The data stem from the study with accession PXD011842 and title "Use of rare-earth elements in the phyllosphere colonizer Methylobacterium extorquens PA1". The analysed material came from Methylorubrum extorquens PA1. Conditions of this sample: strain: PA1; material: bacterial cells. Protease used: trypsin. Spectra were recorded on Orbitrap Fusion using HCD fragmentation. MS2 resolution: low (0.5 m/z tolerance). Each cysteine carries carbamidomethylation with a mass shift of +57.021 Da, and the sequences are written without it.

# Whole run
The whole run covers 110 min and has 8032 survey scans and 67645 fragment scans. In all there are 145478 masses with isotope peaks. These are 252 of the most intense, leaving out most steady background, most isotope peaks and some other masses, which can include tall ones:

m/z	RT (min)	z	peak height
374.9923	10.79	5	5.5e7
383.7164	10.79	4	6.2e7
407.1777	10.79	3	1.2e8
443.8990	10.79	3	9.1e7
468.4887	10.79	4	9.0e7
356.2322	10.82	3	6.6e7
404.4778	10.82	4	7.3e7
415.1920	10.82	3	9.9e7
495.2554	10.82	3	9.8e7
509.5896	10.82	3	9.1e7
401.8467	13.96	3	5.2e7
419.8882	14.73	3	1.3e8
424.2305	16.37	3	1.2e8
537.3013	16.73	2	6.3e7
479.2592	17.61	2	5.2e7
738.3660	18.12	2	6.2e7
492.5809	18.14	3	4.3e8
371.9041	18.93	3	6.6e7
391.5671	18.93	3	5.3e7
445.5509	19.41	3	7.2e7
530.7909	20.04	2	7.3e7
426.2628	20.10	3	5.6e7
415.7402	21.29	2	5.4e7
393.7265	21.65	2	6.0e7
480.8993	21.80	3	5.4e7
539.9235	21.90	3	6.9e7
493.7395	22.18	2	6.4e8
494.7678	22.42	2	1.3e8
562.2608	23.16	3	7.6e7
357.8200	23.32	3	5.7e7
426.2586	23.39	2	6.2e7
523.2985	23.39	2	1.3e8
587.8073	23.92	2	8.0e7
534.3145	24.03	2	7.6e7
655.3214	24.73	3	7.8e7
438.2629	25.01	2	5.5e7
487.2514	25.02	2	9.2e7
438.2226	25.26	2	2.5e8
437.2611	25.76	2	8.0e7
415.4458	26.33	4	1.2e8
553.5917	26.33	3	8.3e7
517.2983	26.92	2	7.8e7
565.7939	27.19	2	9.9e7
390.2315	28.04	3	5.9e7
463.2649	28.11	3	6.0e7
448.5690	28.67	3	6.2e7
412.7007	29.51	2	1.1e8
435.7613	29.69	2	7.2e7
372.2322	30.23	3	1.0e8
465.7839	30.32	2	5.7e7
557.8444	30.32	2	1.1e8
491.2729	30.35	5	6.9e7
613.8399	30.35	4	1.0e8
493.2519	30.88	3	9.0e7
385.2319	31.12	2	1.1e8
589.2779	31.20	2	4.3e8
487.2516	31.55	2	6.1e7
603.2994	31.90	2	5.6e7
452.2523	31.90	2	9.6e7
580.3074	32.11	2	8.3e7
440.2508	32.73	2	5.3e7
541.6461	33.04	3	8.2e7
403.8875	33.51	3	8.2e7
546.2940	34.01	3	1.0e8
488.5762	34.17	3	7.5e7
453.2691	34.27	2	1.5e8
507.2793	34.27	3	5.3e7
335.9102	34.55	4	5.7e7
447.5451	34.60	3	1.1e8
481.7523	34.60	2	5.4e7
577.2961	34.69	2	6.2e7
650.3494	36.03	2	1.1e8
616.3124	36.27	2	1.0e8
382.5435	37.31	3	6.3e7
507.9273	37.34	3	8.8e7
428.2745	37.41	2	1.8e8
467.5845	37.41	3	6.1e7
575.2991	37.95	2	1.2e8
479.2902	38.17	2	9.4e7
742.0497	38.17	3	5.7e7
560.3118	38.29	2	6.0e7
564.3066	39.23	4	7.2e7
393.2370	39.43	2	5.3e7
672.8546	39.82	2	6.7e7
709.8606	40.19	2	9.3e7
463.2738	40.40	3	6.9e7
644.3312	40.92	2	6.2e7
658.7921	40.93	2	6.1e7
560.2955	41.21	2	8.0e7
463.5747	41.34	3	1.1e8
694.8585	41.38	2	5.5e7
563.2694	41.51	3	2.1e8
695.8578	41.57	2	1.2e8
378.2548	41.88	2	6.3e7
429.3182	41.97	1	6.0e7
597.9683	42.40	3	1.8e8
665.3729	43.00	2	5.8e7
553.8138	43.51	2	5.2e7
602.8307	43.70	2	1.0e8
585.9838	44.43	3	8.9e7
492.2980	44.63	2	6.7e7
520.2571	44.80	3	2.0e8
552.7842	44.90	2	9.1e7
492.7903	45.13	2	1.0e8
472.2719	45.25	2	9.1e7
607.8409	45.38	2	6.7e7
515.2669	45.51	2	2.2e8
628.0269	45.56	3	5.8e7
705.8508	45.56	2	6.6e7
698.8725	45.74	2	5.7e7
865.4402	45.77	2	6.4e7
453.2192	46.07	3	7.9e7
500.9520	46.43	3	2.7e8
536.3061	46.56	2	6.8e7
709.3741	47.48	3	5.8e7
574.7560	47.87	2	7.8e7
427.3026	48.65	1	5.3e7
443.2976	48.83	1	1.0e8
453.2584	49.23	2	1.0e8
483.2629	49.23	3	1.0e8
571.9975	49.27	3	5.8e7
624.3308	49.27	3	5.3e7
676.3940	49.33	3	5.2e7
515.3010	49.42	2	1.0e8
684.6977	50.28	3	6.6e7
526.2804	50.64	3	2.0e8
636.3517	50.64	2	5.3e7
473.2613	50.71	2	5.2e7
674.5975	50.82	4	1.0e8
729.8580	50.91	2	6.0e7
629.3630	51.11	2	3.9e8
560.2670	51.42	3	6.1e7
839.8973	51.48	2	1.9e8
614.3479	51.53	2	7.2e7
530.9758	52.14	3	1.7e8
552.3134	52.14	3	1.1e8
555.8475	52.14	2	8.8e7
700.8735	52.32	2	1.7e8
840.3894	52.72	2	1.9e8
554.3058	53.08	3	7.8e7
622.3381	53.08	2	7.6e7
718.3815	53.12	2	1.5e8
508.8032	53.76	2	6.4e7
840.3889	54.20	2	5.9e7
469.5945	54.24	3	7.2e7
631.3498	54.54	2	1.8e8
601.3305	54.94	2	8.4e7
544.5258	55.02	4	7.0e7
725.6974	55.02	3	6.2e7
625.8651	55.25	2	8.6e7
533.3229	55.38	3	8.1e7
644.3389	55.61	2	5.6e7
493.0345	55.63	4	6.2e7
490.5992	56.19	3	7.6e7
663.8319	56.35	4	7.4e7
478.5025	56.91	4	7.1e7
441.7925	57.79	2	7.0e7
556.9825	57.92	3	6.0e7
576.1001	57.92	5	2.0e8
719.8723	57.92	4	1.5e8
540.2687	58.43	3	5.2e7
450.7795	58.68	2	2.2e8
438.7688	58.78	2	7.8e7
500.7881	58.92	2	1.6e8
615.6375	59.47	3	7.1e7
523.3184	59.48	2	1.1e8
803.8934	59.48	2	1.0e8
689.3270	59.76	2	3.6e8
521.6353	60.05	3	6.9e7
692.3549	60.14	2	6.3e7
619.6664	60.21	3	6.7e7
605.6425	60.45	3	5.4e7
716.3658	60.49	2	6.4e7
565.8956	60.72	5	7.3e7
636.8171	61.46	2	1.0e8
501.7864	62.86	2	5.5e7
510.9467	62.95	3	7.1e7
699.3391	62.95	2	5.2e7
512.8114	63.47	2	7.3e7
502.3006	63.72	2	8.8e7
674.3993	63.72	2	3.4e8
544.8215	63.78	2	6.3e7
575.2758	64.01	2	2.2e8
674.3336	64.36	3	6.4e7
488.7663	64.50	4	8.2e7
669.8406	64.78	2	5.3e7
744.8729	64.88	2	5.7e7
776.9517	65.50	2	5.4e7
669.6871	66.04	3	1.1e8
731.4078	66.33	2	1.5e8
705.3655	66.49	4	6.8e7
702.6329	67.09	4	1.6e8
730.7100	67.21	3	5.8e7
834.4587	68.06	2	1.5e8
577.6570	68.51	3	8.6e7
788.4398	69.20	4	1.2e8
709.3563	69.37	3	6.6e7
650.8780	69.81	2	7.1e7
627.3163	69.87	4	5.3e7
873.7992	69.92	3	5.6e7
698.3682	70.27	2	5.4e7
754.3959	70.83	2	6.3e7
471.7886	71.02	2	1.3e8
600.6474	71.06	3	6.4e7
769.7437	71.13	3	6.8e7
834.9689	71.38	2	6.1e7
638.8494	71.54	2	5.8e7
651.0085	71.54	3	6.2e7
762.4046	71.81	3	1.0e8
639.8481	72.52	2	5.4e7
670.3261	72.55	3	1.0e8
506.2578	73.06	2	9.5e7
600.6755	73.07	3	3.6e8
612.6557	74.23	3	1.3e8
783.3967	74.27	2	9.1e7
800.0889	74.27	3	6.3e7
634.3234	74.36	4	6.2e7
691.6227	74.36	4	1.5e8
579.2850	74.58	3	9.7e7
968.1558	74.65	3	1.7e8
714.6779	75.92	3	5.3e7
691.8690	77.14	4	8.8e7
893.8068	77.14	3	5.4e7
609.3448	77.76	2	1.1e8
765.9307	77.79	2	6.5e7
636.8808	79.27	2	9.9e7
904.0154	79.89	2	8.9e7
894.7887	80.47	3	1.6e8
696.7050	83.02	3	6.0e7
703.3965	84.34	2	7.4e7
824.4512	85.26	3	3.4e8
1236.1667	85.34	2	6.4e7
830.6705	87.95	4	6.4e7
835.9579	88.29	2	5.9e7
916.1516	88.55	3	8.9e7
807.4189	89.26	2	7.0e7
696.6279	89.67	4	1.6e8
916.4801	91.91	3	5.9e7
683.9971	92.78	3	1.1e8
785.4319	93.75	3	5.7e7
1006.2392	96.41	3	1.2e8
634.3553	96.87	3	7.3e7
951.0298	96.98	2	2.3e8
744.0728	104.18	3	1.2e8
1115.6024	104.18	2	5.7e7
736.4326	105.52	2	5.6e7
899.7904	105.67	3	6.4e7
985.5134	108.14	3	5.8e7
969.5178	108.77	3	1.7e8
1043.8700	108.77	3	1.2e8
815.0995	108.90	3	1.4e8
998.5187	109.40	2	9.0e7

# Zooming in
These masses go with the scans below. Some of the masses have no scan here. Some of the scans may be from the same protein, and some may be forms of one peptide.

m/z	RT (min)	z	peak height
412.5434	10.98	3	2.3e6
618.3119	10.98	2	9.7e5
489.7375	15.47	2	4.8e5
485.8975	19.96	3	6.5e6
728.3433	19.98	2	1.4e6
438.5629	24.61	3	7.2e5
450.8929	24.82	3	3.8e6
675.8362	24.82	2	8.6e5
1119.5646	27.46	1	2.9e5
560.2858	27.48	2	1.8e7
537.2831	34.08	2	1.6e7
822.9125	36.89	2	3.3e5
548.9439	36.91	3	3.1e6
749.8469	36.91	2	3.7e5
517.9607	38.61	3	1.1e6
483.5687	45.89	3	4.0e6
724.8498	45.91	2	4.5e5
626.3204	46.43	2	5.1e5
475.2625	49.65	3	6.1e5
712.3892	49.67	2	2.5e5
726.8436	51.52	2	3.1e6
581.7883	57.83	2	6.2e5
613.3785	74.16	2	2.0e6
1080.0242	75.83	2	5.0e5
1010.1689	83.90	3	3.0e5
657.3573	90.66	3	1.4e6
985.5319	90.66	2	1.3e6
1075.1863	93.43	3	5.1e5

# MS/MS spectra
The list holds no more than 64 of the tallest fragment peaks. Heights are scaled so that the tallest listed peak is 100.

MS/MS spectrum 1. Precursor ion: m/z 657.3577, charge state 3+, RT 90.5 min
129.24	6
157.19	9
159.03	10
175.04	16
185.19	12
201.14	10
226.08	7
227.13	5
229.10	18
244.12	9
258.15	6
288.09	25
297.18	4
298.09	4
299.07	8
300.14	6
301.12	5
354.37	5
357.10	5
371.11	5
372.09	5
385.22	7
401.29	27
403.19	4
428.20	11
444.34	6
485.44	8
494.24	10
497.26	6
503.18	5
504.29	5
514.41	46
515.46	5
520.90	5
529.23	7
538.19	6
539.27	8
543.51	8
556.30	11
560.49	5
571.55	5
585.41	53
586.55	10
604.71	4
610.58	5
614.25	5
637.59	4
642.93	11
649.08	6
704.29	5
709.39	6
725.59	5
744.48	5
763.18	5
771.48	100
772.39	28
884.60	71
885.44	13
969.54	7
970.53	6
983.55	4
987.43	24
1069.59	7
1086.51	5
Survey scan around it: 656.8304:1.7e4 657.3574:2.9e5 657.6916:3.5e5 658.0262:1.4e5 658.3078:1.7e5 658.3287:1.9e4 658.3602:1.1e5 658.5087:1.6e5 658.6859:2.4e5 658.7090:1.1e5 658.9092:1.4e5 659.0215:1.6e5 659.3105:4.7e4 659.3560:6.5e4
Peptide candidates:
1. ALNEQSTADGVLDAALLIR | 0.99
From: Putative glutathione S-transferase (TK0001_2255, A0A2N9ANB3, Methylorubrum extorquens)
Fragment ions:
- a2, 157.19
- y1, 175.04
- b2, 185.19
- y3++, 201.14
- y2, 288.09
- y3, 401.29
- b4, 428.20
- b10++, 494.24
- y4, 514.41
- y4 isotope, 515.46
- y10++, 520.90
- b5-NH3, 539.27
- b5, 556.30
- y5, 585.41
- y5 isotope, 586.55
- b7, 744.48
- y7, 771.48
- y7 isotope, 772.39
- y8, 884.60
- y8 isotope, 885.44
- y9, 983.55
- b10, 987.43
- b11, 1086.51

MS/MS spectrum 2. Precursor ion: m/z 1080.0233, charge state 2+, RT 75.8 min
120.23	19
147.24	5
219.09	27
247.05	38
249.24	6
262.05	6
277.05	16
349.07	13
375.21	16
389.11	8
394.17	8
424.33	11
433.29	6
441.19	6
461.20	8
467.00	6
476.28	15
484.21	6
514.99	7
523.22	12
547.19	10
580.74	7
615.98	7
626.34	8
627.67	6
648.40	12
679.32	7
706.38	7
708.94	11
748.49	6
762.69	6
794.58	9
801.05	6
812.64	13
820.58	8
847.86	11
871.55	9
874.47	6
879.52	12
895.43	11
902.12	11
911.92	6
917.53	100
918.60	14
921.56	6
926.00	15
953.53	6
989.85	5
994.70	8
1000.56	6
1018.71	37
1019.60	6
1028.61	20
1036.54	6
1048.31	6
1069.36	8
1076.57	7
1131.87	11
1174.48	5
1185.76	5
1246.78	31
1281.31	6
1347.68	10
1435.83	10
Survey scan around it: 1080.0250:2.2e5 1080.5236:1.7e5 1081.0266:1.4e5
Peptide candidates:
1. VFFESDSTDLTPTATATLDK | 0.99
From: Peptidoglycan-associated lipoprotein (pal, A0AAX3WF52, Methylorubrum extorquens)
Fragment ions:
- imm F, 120.23
- y1, 147.24
- a2, 219.09
- b2, 247.05
- y2, 262.05
- y3, 375.21
- b3, 394.17
- y4, 476.28
- b4, 523.22
- y5, 547.19
- y6, 648.40
- y14-H2O++, 708.94
- b7, 812.64
- y8, 820.58
- y17-H2O++, 874.47
- b8-H2O, 895.43
- y9, 917.53
- y9 isotope, 918.60
- y10, 1018.71
- y10 isotope, 1019.60
- b9, 1028.61
- y11, 1131.87
- y12, 1246.78
- y13, 1347.68

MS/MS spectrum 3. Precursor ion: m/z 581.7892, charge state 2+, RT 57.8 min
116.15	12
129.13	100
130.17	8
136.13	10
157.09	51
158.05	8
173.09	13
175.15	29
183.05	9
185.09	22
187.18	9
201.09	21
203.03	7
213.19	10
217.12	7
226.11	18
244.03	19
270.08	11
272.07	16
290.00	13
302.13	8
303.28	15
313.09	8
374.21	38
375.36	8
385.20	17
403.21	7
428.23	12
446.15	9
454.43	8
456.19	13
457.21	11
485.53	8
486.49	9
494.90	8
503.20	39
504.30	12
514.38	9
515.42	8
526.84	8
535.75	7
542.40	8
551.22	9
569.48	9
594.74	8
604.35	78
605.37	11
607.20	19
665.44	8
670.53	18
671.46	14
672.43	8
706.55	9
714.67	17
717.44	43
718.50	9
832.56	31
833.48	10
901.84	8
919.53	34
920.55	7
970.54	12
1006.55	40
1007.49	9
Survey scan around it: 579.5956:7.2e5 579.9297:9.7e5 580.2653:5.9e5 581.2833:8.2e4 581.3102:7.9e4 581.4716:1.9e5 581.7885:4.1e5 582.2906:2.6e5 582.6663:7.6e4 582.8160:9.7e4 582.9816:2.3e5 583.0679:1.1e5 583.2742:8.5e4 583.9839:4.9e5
Peptide candidates:
1. [+43.0058]-LSSDLTEAQR | 0.90
From: ATP synthase subunit b 2 (atpF2, A9VYW8, Methylorubrum extorquens)
Fragment ions:
- a1, 129.13
- b1, 157.09
- y1, 175.15
- b2-H2O, 226.11
- b2, 244.03
- y2 or a3, 303.28
- y3, 374.21
- y3 isotope, 375.36
- b4-H2O, 428.23
- b4, 446.15
- y4, 503.20
- y4 isotope, 504.30
- y5, 604.35
- y5 isotope, 605.37
- y6, 717.44
- y6 isotope, 718.50
- y7, 832.56
- y7 isotope, 833.48
- y8, 919.53
- y8 isotope, 920.55
- b9-H2O, 970.54
- y9, 1006.55
- y9 isotope, 1007.49

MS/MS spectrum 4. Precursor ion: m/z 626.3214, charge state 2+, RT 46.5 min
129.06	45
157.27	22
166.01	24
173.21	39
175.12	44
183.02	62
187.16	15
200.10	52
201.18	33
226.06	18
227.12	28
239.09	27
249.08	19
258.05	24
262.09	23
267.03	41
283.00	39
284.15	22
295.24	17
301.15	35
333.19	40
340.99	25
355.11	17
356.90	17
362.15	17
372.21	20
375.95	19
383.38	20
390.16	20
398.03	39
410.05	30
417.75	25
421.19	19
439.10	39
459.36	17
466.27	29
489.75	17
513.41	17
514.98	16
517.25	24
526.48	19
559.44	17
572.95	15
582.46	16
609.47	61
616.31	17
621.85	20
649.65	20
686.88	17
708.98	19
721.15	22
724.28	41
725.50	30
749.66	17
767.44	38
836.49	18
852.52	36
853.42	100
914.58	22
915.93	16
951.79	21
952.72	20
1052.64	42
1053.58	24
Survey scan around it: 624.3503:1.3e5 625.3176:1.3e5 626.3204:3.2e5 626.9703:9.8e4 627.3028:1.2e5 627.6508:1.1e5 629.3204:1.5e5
Peptide candidates:
1. AQTVQDYLASR | 0.99
From: Peptidoglycan-associated lipoprotein (pal, A0AAX3WF52, Methylorubrum extorquens)
Fragment ions:
- y1, 175.12
- b2-NH3, 183.02
- b2, 200.10
- y2, 262.09
- b3, 301.15
- y3, 333.19
- a4, 372.21
- y5, 609.47
- y6, 724.28
- y7, 852.52
- y9, 1052.64
- y9 isotope, 1053.58

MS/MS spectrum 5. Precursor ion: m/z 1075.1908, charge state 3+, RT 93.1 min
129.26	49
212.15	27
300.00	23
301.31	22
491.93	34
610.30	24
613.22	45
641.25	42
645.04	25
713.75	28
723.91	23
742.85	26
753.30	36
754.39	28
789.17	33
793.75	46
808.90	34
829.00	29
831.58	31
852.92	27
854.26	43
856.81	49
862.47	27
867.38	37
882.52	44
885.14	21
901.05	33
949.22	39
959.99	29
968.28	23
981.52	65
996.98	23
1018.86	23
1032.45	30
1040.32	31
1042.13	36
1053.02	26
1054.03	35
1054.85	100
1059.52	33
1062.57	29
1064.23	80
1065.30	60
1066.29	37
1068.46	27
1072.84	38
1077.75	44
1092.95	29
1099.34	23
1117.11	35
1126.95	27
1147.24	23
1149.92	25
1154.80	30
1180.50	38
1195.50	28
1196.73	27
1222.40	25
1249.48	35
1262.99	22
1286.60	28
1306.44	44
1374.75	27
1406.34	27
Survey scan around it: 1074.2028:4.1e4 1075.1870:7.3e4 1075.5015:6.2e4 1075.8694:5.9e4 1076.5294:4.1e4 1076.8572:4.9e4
Peptide candidates: no confident match

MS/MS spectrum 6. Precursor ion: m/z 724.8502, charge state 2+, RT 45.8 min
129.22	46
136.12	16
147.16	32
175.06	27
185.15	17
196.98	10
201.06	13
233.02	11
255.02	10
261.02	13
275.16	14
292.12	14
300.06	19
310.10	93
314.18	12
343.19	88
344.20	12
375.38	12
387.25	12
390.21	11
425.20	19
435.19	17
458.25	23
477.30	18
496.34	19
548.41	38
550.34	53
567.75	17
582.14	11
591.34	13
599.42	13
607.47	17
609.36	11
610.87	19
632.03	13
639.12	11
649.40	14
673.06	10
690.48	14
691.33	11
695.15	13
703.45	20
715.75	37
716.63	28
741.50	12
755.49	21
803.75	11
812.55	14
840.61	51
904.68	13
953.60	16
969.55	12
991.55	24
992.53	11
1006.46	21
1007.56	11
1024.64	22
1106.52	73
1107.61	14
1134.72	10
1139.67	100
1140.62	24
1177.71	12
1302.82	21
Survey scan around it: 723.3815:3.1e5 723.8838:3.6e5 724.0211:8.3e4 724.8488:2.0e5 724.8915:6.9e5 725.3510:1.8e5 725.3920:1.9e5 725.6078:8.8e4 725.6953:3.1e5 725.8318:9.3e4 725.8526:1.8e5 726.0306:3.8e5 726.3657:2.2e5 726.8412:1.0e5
Peptide candidates:
1. FSDIAWRDDAPR | 0.95
From: Putative glutathione S-transferase (TK0001_2255, A0A2N9ANB3, Methylorubrum extorquens)
Fragment ions:
- y1, 175.06
- y3, 343.19
- a4, 435.19
- y4, 458.25
- y9++, 550.34
- parent-H2O++, 715.75
- b8, 991.55
- b8 isotope, 992.53
- b9, 1106.52
- b9 isotope, 1107.61

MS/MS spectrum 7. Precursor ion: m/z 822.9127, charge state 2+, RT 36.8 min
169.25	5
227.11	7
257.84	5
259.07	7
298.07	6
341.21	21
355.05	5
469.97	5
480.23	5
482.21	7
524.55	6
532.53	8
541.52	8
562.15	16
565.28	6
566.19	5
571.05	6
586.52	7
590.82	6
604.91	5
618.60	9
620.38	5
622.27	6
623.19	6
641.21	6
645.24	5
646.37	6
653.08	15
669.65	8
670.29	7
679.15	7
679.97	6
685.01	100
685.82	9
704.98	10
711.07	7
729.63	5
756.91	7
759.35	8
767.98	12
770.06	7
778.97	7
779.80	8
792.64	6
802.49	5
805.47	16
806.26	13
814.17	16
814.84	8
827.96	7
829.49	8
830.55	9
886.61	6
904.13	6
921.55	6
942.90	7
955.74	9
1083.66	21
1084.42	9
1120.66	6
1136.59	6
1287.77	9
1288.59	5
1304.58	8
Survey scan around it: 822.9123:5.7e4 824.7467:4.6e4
Peptide candidates:
1. FEERPSMVATRPPAG | 0.99
From: Putative glutathione S-transferase (TK0001_2255, A0A2N9ANB3, Methylorubrum extorquens)
Fragment ions:
- b2-H2O, 259.07
- y4, 341.21
- y5-NH3, 480.23
- b4, 562.15
- y12++, 620.38
- b5-H2O, 641.21
- b11++, 653.08
- y7, 669.65
- y13++, 685.01
- parent-H2O++, 814.17
- parent-NH3++, 814.84
- y11, 1083.66
- b11-NH3, 1287.77
- b11-NH3 isotope, 1288.59
- b11, 1304.58

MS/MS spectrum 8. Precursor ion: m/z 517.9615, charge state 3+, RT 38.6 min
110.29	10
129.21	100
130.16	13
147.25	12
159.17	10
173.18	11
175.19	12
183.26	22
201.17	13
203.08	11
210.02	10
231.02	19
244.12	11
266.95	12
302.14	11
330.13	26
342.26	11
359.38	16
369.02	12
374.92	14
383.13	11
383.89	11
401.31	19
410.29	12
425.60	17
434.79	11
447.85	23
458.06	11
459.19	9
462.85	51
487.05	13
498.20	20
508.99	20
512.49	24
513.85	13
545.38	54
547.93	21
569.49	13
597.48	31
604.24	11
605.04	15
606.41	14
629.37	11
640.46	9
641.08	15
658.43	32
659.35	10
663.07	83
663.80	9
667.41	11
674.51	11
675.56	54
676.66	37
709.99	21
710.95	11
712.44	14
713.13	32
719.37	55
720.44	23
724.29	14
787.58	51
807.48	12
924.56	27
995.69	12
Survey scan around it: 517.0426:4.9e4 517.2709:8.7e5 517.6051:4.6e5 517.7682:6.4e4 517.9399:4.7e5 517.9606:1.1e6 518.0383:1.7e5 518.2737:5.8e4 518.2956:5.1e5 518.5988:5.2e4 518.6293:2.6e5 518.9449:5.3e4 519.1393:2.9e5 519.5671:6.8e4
Peptide candidates:
1. KVMVVAHELGLAER | 0.99
From: Putative glutathione S-transferase (TK0001_2255, A0A2N9ANB3, Methylorubrum extorquens)
Fragment ions:
- y1, 175.19
- b3-NH3, 342.26
- b8++, 447.85
- y8++, 462.85
- y5, 545.38
- y10++, 547.93
- y11++, 597.48
- y6-H2O, 640.46
- y6, 658.43
- y6 isotope, 659.35
- y12++, 663.07
- y13++, 712.44
- y7, 787.58
- y8, 924.56
- y9, 995.69

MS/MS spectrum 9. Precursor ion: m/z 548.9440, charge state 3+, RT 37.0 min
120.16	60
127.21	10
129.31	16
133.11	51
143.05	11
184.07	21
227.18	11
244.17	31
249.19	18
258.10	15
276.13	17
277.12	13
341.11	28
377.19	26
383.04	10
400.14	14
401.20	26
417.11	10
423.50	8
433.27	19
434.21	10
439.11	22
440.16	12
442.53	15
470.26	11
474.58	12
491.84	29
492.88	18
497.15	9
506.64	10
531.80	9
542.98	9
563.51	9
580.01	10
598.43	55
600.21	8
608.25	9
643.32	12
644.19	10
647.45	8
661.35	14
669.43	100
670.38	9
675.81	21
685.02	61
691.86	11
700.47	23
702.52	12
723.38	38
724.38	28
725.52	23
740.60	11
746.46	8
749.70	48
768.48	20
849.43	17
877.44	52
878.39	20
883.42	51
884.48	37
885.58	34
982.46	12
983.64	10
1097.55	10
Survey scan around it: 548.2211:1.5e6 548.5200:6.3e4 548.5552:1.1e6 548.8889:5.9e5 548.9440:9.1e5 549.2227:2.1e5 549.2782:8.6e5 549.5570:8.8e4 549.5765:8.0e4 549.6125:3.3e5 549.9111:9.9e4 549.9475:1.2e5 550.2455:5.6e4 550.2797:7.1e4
The same neutral mass as scan 7, at another charge and at about the same time. The peaks in common include that scan's y4, y7 and y13++.
Peptide candidates:
1. FEERPSMVATRPPAG | 0.99
From: Putative glutathione S-transferase (TK0001_2255, A0A2N9ANB3, Methylorubrum extorquens)
Fragment ions:
- imm F, 120.16
- y3, 244.17
- a2 or y5++, 249.19
- y4, 341.11
- y6, 598.43
- y7, 669.43
- y7 isotope, 670.38
- y13++, 685.02
- b6, 746.46
- y14++, 749.70
- y8, 768.48
- b7, 877.44
- b7 isotope, 878.39

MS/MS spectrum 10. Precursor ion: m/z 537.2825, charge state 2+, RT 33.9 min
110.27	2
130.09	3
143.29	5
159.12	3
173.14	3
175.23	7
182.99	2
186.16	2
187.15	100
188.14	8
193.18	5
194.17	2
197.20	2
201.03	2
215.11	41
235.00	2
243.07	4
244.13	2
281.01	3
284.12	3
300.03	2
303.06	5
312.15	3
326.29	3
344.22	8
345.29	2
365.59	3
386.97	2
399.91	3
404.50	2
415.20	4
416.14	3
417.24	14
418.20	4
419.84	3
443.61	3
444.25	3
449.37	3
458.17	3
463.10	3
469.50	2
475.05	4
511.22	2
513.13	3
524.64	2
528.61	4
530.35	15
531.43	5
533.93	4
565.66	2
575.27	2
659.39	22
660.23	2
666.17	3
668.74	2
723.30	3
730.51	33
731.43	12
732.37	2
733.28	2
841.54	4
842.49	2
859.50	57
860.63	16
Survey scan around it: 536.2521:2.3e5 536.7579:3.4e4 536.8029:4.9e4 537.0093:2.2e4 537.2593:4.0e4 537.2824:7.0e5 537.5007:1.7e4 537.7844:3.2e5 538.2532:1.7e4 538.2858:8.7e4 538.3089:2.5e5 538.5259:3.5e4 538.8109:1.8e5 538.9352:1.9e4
Peptide candidates:
1. TLEAELNQR | 0.99
From: ATP synthase subunit b 2 (atpF2, A9VYW8, Methylorubrum extorquens)
Fragment ions:
- y1, 175.23
- a2, 187.15
- b2-H2O, 197.20
- b2, 215.11
- b3-H2O, 326.29
- b3, 344.22
- b4, 415.20
- y3, 417.24
- y3 isotope, 418.20
- y4, 530.35
- y4 isotope, 531.43
- y5, 659.39
- y5 isotope, 660.23
- y6, 730.51
- y6 isotope, 731.43
- y7-H2O, 841.54
- y7, 859.50
- y7 isotope, 860.63

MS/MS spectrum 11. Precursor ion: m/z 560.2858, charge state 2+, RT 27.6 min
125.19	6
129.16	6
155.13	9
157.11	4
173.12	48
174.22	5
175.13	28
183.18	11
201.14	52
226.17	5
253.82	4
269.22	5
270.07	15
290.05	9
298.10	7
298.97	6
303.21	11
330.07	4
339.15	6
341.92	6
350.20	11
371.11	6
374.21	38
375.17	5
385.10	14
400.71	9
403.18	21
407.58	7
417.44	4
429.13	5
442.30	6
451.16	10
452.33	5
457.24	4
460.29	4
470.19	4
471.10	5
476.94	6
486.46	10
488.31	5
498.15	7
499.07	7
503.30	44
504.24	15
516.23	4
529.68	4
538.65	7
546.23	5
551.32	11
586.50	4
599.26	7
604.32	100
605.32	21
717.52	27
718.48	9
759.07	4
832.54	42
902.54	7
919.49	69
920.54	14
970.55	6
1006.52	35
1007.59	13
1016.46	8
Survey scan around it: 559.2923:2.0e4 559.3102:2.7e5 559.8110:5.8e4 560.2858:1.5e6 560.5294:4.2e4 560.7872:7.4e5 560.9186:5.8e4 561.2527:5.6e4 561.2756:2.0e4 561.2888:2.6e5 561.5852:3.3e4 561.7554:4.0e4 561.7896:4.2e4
Relative to scan 3, this peptide measures about 43.01 Da lighter. The peaks in common include scan 3's y1, y3, y4, y5, y6, y7, y8 and y9. Shifted by that mass: scan 3's b2 to 201.14, b4 to 403.18.
Peptide candidates:
1. LSSDLTEAQR | 0.99
From: ATP synthase subunit b 2 (atpF2, A9VYW8, Methylorubrum extorquens)
Fragment ions:
- y1-H2O, 157.11
- a2, 173.12
- y1, 175.13
- b2-H2O, 183.18
- b2, 201.14
- b3-H2O, 270.07
- y2, 303.21
- y6-H2O++, 350.20
- y3, 374.21
- b4-H2O, 385.10
- b4, 403.18
- y8++, 460.29
- a5, 488.31
- y4, 503.30
- y4 isotope, 504.24
- b5, 516.23
- parent-H2O++, 551.32
- b6-H2O, 599.26
- y5, 604.32
- y5 isotope, 605.32
- y6, 717.52
- y6 isotope, 718.48
- y7, 832.54
- y8-NH3, 902.54
- y8, 919.49
- y8 isotope, 920.54
- y9, 1006.52
- y9 isotope, 1007.59

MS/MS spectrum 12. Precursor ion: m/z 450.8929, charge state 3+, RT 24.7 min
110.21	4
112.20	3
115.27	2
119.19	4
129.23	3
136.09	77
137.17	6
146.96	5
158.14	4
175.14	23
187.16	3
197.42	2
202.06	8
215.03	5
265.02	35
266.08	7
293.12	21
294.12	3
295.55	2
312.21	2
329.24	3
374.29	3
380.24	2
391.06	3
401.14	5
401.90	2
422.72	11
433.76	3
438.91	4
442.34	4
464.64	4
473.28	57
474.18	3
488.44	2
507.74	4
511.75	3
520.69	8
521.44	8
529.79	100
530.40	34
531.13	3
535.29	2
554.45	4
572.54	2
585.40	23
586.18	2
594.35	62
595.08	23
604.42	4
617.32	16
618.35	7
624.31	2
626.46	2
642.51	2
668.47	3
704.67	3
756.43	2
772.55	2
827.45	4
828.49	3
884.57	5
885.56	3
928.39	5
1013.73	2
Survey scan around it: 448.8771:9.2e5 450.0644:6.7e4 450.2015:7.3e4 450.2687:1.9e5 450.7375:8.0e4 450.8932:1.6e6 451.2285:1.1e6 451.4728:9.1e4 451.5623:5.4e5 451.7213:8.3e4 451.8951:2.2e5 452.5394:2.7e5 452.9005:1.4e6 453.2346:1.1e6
Peptide candidates:
1. YELTARPESER | 0.99
From: Putative glutathione S-transferase (TK0001_2255, A0A2N9ANB3, Methylorubrum extorquens)
Fragment ions:
- imm Y, 136.09
- y1-NH3, 158.14
- y1, 175.14
- a2, 265.02
- b2, 293.12
- y7++, 422.72
- y8++, 473.28
- y9++, 529.79
- y10-H2O++, 585.40
- y10++, 594.35
- y5, 617.32
- y5 isotope, 618.35

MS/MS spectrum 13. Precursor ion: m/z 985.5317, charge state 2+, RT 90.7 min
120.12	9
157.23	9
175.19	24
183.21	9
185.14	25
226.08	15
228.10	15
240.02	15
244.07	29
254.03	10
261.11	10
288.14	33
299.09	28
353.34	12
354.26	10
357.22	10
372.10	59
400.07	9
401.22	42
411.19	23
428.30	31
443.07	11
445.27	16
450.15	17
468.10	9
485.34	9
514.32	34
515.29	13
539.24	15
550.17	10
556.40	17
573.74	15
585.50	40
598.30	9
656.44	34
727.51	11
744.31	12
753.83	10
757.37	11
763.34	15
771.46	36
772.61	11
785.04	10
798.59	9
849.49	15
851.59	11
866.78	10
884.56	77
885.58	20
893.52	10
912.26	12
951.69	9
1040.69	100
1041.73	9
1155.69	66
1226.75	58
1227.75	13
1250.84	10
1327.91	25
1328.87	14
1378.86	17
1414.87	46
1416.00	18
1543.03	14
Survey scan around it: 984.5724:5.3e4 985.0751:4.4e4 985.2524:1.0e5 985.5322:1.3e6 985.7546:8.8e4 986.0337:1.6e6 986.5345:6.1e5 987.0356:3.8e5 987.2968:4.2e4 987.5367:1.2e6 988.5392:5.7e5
Same neutral mass as scan 1, at another charge and at about the same time. Recurring here: scan 1's b7, y1, y2, y3, y4, y5, y7 and y8.
Peptide candidates:
1. ALNEQSTADGVLDAALLIR | 0.99
From: Putative glutathione S-transferase (TK0001_2255, A0A2N9ANB3, Methylorubrum extorquens)
Fragment ions:
- a2, 157.23
- y1, 175.19
- b2, 185.14
- y2, 288.14
- b3, 299.09
- y3, 401.22
- b4-NH3, 411.19
- b4, 428.30
- y4, 514.32
- y4 isotope, 515.29
- b5-NH3, 539.24
- b5, 556.40
- y5, 585.50
- y6, 656.44
- b7-NH3, 727.51
- b7, 744.31
- y7, 771.46
- y7 isotope, 772.61
- y8, 884.56
- y8 isotope, 885.58
- y17++, 893.52
- y10, 1040.69
- y10 isotope, 1041.73
- y11, 1155.69
- y12, 1226.75
- y12 isotope, 1227.75
- y13, 1327.91
- y13 isotope, 1328.87
- y14, 1414.87
- y14 isotope, 1416.00
- y15, 1543.03

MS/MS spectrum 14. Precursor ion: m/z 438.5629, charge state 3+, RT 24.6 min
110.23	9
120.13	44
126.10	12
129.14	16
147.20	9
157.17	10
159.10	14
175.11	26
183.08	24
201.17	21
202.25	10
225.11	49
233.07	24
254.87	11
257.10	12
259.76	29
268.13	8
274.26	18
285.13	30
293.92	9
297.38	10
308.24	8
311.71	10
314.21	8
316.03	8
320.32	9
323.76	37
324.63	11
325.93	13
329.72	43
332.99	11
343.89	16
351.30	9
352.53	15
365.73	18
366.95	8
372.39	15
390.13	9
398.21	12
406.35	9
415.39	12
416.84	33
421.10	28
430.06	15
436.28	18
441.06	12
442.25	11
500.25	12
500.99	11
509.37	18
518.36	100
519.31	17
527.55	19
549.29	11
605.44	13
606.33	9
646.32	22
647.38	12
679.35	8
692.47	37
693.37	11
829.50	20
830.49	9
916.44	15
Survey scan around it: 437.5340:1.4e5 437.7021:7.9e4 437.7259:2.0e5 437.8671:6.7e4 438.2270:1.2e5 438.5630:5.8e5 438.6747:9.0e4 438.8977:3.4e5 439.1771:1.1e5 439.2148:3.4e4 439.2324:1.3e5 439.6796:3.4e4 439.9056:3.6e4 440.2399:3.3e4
Peptide candidates:
1. LFHSHSSPFVR | 0.99
From: Putative glutathione S-transferase (TK0001_2255, A0A2N9ANB3, Methylorubrum extorquens)
Fragment ions:
- imm H, 110.23
- imm F, 120.13
- y1-H2O, 157.17
- y1, 175.11
- y4++, 259.76
- y2, 274.26
- b5++, 311.71
- b3, 398.21
- y7++, 415.39
- y4, 518.36
- y4 isotope, 519.31
- y9++, 527.55
- y5, 605.44
- y6, 692.47
- y6 isotope, 693.37
- y7, 829.50
- y7 isotope, 830.49
- y8, 916.44

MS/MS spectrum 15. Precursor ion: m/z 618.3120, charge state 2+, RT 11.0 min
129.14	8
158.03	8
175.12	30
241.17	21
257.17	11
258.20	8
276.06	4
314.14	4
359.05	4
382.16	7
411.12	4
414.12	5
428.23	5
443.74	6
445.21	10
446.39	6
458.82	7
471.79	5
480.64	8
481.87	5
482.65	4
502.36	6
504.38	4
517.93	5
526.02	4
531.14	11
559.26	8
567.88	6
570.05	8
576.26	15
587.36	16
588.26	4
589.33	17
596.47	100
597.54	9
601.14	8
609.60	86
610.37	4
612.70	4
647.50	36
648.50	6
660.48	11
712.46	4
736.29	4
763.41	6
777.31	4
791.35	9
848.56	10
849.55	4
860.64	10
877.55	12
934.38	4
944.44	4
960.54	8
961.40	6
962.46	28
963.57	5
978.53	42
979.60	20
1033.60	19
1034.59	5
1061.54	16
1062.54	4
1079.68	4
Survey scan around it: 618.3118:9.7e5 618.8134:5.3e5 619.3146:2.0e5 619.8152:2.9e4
Peptide candidates:
1. TRTTEAMGNVR | 0.99
From: ATP synthase subunit b 2 (atpF2, A9VYW8, Methylorubrum extorquens)
Fragment ions:
- y1-NH3, 158.03
- y1, 175.12
- b2-NH3, 241.17
- y2-NH3, 257.17
- b3, 359.05
- y4-NH3, 428.23
- y4, 445.21
- y10++, 567.88
- y5, 576.26
- b5, 589.33
- parent-H2O++, 609.60
- y6, 647.50
- y6 isotope, 648.50
- b6, 660.48
- a7, 763.41
- b7, 791.35
- b8, 848.56
- b8 isotope, 849.55
- y8, 877.55
- b9-H2O, 944.44
- y9-H2O, 960.54
- b9, 962.46
- b9 isotope, 963.57
- y9, 978.53
- y9 isotope, 979.60
- a10, 1033.60
- b10, 1061.54
- b10 isotope, 1062.54

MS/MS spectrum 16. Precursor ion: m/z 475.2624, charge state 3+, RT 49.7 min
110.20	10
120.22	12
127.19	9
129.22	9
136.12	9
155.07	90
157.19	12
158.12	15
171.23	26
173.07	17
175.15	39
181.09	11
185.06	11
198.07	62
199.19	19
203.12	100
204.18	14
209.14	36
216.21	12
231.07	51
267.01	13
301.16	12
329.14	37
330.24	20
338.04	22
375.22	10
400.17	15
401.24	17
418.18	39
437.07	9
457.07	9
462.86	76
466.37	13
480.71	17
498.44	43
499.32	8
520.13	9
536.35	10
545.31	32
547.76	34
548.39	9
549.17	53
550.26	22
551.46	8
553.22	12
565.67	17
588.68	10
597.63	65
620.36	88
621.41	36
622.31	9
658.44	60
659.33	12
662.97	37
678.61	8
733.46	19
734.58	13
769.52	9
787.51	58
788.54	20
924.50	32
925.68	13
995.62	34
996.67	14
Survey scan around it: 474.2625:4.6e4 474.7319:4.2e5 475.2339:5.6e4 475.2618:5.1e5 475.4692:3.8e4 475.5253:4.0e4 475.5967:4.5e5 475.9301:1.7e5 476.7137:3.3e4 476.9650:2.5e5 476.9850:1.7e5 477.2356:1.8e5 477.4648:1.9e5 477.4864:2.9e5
Relative to scan 8, the neutral mass is about 128.10 Da lighter. Shared peaks include scan 8's y6, y7, y8, y8++, y9, y10++, y11++ and y12++.
Peptide candidates:
1. VMVVAHELGLAER | 0.99
From: Putative glutathione S-transferase (TK0001_2255, A0A2N9ANB3, Methylorubrum extorquens)
Fragment ions:
- imm H, 110.20
- y1-NH3, 158.12
- y1, 175.15
- a2, 203.12
- b2, 231.07
- y3, 375.22
- y8++, 462.86
- y9++, 498.44
- y5, 545.31
- y10++, 547.76
- y11++, 597.63
- y6, 658.44
- y6 isotope, 659.33
- y12++, 662.97
- y7, 787.51
- y7 isotope, 788.54
- y8, 924.50
- y8 isotope, 925.68
- y9, 995.62
- y9 isotope, 996.67

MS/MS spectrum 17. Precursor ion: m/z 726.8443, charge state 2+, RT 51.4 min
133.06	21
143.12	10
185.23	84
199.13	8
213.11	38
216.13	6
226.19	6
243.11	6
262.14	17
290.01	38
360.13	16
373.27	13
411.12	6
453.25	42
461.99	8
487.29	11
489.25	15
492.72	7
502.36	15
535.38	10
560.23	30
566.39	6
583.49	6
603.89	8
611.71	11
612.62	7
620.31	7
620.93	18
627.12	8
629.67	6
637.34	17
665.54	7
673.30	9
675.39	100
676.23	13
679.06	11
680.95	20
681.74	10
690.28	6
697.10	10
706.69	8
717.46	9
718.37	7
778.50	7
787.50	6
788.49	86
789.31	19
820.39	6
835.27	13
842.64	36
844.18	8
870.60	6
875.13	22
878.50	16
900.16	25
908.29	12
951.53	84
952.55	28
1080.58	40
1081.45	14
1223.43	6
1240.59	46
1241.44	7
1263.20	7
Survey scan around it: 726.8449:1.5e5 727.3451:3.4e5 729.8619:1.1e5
Peptide candidates:
1. VICEYLDAEAGGR | 0.99
From: Putative glutathione S-transferase (TK0001_2255, A0A2N9ANB3, Methylorubrum extorquens)
Fragment ions:
- a2, 185.23
- b2, 213.11
- y4, 360.13
- b3, 373.27
- y5, 489.25
- b4, 502.36
- y6, 560.23
- y11++, 620.93
- a5, 637.34
- b5, 665.54
- y7, 675.39
- y7 isotope, 676.23
- b6, 778.50
- y8, 788.49
- y8 isotope, 789.31
- y9, 951.53
- y9 isotope, 952.55
- y10, 1080.58
- y10 isotope, 1081.45
- y11, 1240.59
- y11 isotope, 1241.44

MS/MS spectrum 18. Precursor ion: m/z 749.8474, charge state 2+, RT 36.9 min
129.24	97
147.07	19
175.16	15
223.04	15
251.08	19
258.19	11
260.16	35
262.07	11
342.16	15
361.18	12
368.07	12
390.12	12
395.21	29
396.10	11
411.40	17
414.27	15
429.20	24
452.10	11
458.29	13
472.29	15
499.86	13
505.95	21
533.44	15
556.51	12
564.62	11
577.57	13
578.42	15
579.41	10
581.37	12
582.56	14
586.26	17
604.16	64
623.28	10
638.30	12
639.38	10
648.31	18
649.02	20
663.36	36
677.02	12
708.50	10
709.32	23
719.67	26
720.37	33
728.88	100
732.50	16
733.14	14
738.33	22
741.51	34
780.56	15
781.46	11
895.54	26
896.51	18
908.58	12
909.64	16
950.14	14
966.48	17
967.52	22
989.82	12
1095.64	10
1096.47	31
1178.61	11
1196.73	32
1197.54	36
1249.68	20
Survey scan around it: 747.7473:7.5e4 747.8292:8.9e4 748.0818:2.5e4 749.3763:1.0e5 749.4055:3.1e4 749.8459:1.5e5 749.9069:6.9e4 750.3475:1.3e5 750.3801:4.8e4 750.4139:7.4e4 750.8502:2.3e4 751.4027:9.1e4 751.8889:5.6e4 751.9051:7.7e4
Peptide candidates:
1. [+43.0058]-MKTEADAAGAAYEK | 0.85
2. something unlisted | 0.15
From: ATP synthase subunit b 2 (atpF2, A9VYW8, Methylorubrum extorquens)
Fragment ions:
- y1-H2O, 129.24
- y1 or a1, 147.07
- b1, 175.16
- y2-H2O, 258.19
- b4, 533.44
- y5, 581.37
- b5-H2O, 586.26
- b5, 604.16
- y6, 638.30
- y7, 709.32
- y8, 780.56
- y9, 895.54
- y9 isotope, 896.51
- y10, 966.48
- y11, 1095.64
- y12-H2O, 1178.61
- y12, 1196.73

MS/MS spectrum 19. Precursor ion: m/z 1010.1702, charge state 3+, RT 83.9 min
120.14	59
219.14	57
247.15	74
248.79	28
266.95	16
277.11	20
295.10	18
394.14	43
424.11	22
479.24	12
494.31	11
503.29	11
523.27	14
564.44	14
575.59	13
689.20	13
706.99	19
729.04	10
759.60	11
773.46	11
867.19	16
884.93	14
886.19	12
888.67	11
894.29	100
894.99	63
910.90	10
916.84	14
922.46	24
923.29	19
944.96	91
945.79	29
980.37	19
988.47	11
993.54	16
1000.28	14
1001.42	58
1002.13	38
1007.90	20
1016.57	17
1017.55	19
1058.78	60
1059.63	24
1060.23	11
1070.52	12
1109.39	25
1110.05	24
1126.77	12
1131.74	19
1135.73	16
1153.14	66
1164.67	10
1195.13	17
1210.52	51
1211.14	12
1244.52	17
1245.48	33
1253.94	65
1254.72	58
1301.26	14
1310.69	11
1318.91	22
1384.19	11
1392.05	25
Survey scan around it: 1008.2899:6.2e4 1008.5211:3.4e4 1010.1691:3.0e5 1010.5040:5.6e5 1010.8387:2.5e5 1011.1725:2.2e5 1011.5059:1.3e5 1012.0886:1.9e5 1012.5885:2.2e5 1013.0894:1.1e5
Compared with scan 2, the neutral mass is about 869.46 Da heavier. Shared peaks include that scan's b2, b3 and b4. Moved by the same mass: that scan's y1 to 1016.57 (y8 here), y2 to 1131.74 (y9 here).
Peptide candidates:
1. VFFESDSTDLTPTATATLDKQASWLQR | 0.99
From: Peptidoglycan-associated lipoprotein (pal, A0AAX3WF52, Methylorubrum extorquens)
Fragment ions:
- imm F, 120.14
- a2, 219.14
- b2, 247.15
- b3, 394.14
- b4, 523.27
- y5, 689.20
- y13++, 759.60
- y7, 888.67
- y16++, 894.29
- y17++, 944.96
- y18++, 1001.42
- y8, 1016.57
- y19++, 1058.78
- y20++, 1109.39
- y9, 1131.74
- y22++, 1210.52
- y23++, 1253.94
- y25++, 1392.05

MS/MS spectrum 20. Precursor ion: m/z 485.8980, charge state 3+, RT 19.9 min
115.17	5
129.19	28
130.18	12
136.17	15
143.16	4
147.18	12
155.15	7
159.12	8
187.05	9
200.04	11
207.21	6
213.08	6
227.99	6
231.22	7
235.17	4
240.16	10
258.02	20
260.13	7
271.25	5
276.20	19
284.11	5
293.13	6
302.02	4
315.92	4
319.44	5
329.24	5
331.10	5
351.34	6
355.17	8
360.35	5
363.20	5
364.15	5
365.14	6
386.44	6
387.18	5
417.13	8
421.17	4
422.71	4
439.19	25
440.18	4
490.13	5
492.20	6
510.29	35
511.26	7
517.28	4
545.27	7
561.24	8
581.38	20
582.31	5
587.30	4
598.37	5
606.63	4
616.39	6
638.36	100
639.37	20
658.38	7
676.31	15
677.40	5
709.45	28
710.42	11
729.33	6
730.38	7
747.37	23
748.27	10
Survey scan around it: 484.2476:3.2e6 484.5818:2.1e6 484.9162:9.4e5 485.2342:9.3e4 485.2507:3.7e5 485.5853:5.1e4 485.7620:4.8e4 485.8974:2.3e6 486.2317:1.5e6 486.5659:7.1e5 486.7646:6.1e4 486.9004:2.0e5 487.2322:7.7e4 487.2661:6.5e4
Relative to scan 18, the neutral mass is about 43.01 Da lighter. Recurring here: that scan's y5, y6 and y7. Shifted by that mass: scan 18's b5 to 561.24.
Peptide candidates:
1. MKTEADAAGAAYEK | 0.99
From: ATP synthase subunit b 2 (atpF2, A9VYW8, Methylorubrum extorquens)
Fragment ions:
- y1-H2O, 129.19
- imm Y, 136.17
- y1, 147.18
- b2, 260.13
- y2, 276.20
- y7++, 355.17
- y3, 439.19
- y3 isotope, 440.18
- y4, 510.29
- y4 isotope, 511.26
- b5, 561.24
- y5, 581.38
- y5 isotope, 582.31
- y6, 638.36
- y6 isotope, 639.37
- b6, 676.31
- b6 isotope, 677.40
- y7, 709.45
- y7 isotope, 710.42
- b7-H2O, 729.33
- b7, 747.37
- b7 isotope, 748.27

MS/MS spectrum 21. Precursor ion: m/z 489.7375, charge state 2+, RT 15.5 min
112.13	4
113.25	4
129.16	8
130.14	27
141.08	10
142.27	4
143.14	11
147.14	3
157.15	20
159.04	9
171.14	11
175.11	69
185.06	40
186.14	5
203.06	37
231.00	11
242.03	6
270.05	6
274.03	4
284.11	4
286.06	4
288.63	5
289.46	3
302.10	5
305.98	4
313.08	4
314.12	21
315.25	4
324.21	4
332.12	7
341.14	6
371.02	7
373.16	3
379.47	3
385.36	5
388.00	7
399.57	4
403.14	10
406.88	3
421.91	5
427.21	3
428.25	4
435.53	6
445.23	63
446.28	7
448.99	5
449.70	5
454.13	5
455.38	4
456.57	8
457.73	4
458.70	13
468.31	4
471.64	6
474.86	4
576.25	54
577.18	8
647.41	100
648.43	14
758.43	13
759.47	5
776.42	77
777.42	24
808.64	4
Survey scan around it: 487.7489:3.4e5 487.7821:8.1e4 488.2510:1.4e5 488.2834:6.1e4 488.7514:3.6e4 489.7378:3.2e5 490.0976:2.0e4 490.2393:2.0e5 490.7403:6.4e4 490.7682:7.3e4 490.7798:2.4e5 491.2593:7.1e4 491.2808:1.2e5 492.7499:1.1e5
Relative to scan 15, the neutral mass is about 257.15 Da lighter. Recurring here: scan 15's y4, y5 and y6. Moved by the same mass: scan 15's b5 to 332.12 (b3 here), b6 to 403.14 (b4 here).
Peptide candidates:
1. TTEAMGNVR | 0.99
From: ATP synthase subunit b 2 (atpF2, A9VYW8, Methylorubrum extorquens)
Fragment ions:
- y1-H2O, 157.15
- y1 or a2, 175.11
- b2-H2O, 185.06
- b2, 203.06
- y5++, 288.63
- b3-H2O, 314.12
- b3, 332.12
- b4, 403.14
- y4-H2O, 427.21
- y4-NH3, 428.25
- y4, 445.23
- y4 isotope, 446.28
- y5, 576.25
- y5 isotope, 577.18
- y6, 647.41
- y6 isotope, 648.43
- y7-H2O, 758.43
- y7-H2O isotope, 759.47
- y7, 776.42
- y7 isotope, 777.42

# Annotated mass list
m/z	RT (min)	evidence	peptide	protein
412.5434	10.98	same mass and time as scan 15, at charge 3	TRTTEAMGNVR	atpF2
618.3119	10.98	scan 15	TRTTEAMGNVR	atpF2
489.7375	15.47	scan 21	TTEAMGNVR	atpF2
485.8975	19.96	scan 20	MKTEADAAGAAYEK	atpF2
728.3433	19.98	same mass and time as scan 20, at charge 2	MKTEADAAGAAYEK	atpF2
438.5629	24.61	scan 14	LFHSHSSPFVR	Putative glutathione S-transferase (A0A2N9ANB3)
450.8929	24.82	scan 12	YELTARPESER	Putative glutathione S-transferase (A0A2N9ANB3)
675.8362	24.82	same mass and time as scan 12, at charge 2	YELTARPESER	Putative glutathione S-transferase (A0A2N9ANB3)
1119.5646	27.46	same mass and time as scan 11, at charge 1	LSSDLTEAQR	atpF2
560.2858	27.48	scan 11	LSSDLTEAQR	atpF2
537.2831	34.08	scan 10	TLEAELNQR	atpF2
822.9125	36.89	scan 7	FEERPSMVATRPPAG	Putative glutathione S-transferase (A0A2N9ANB3)
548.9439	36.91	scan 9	FEERPSMVATRPPAG	Putative glutathione S-transferase (A0A2N9ANB3)
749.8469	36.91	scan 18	[+43.0058]-MKTEADAAGAAYEK	atpF2
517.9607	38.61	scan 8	KVMVVAHELGLAER	Putative glutathione S-transferase (A0A2N9ANB3)
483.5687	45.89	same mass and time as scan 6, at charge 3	FSDIAWRDDAPR	Putative glutathione S-transferase (A0A2N9ANB3)
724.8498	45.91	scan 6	FSDIAWRDDAPR	Putative glutathione S-transferase (A0A2N9ANB3)
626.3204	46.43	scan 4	AQTVQDYLASR	pal
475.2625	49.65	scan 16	VMVVAHELGLAER	Putative glutathione S-transferase (A0A2N9ANB3)
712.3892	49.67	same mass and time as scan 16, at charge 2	VMVVAHELGLAER	Putative glutathione S-transferase (A0A2N9ANB3)
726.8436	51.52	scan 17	VICEYLDAEAGGR	Putative glutathione S-transferase (A0A2N9ANB3)
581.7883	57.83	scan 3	[+43.0058]-LSSDLTEAQR	atpF2
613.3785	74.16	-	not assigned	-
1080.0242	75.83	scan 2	VFFESDSTDLTPTATATLDK	pal
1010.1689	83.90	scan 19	VFFESDSTDLTPTATATLDKQASWLQR	pal
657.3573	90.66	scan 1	ALNEQSTADGVLDAALLIR	Putative glutathione S-transferase (A0A2N9ANB3)
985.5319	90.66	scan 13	ALNEQSTADGVLDAALLIR	Putative glutathione S-transferase (A0A2N9ANB3)
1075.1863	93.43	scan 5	not assigned	-

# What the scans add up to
- Scans 1, 6, 7, 8, 9, 12, 13, 14, 16 and 17: 8 peptides of Putative glutathione S-transferase (TK0001_2255, A0A2N9ANB3, Methylorubrum extorquens). These scans cover residues 3-27, 69-81, 93-122, 170-181 and 189-203 of its 203 residues.
- Scans 2, 4 and 19: 3 peptides of Peptidoglycan-associated lipoprotein (pal, A0AAX3WF52, Methylorubrum extorquens). These scans cover residues 62-88 and 117-127 of its 170 residues.
- Scans 3, 10, 11, 15, 18, 20 and 21: 5 peptides of ATP synthase subunit b 2 (atpF2, A9VYW8, Methylorubrum extorquens). These scans cover residues 85-108, 138-146 and 156-166 of its 201 residues.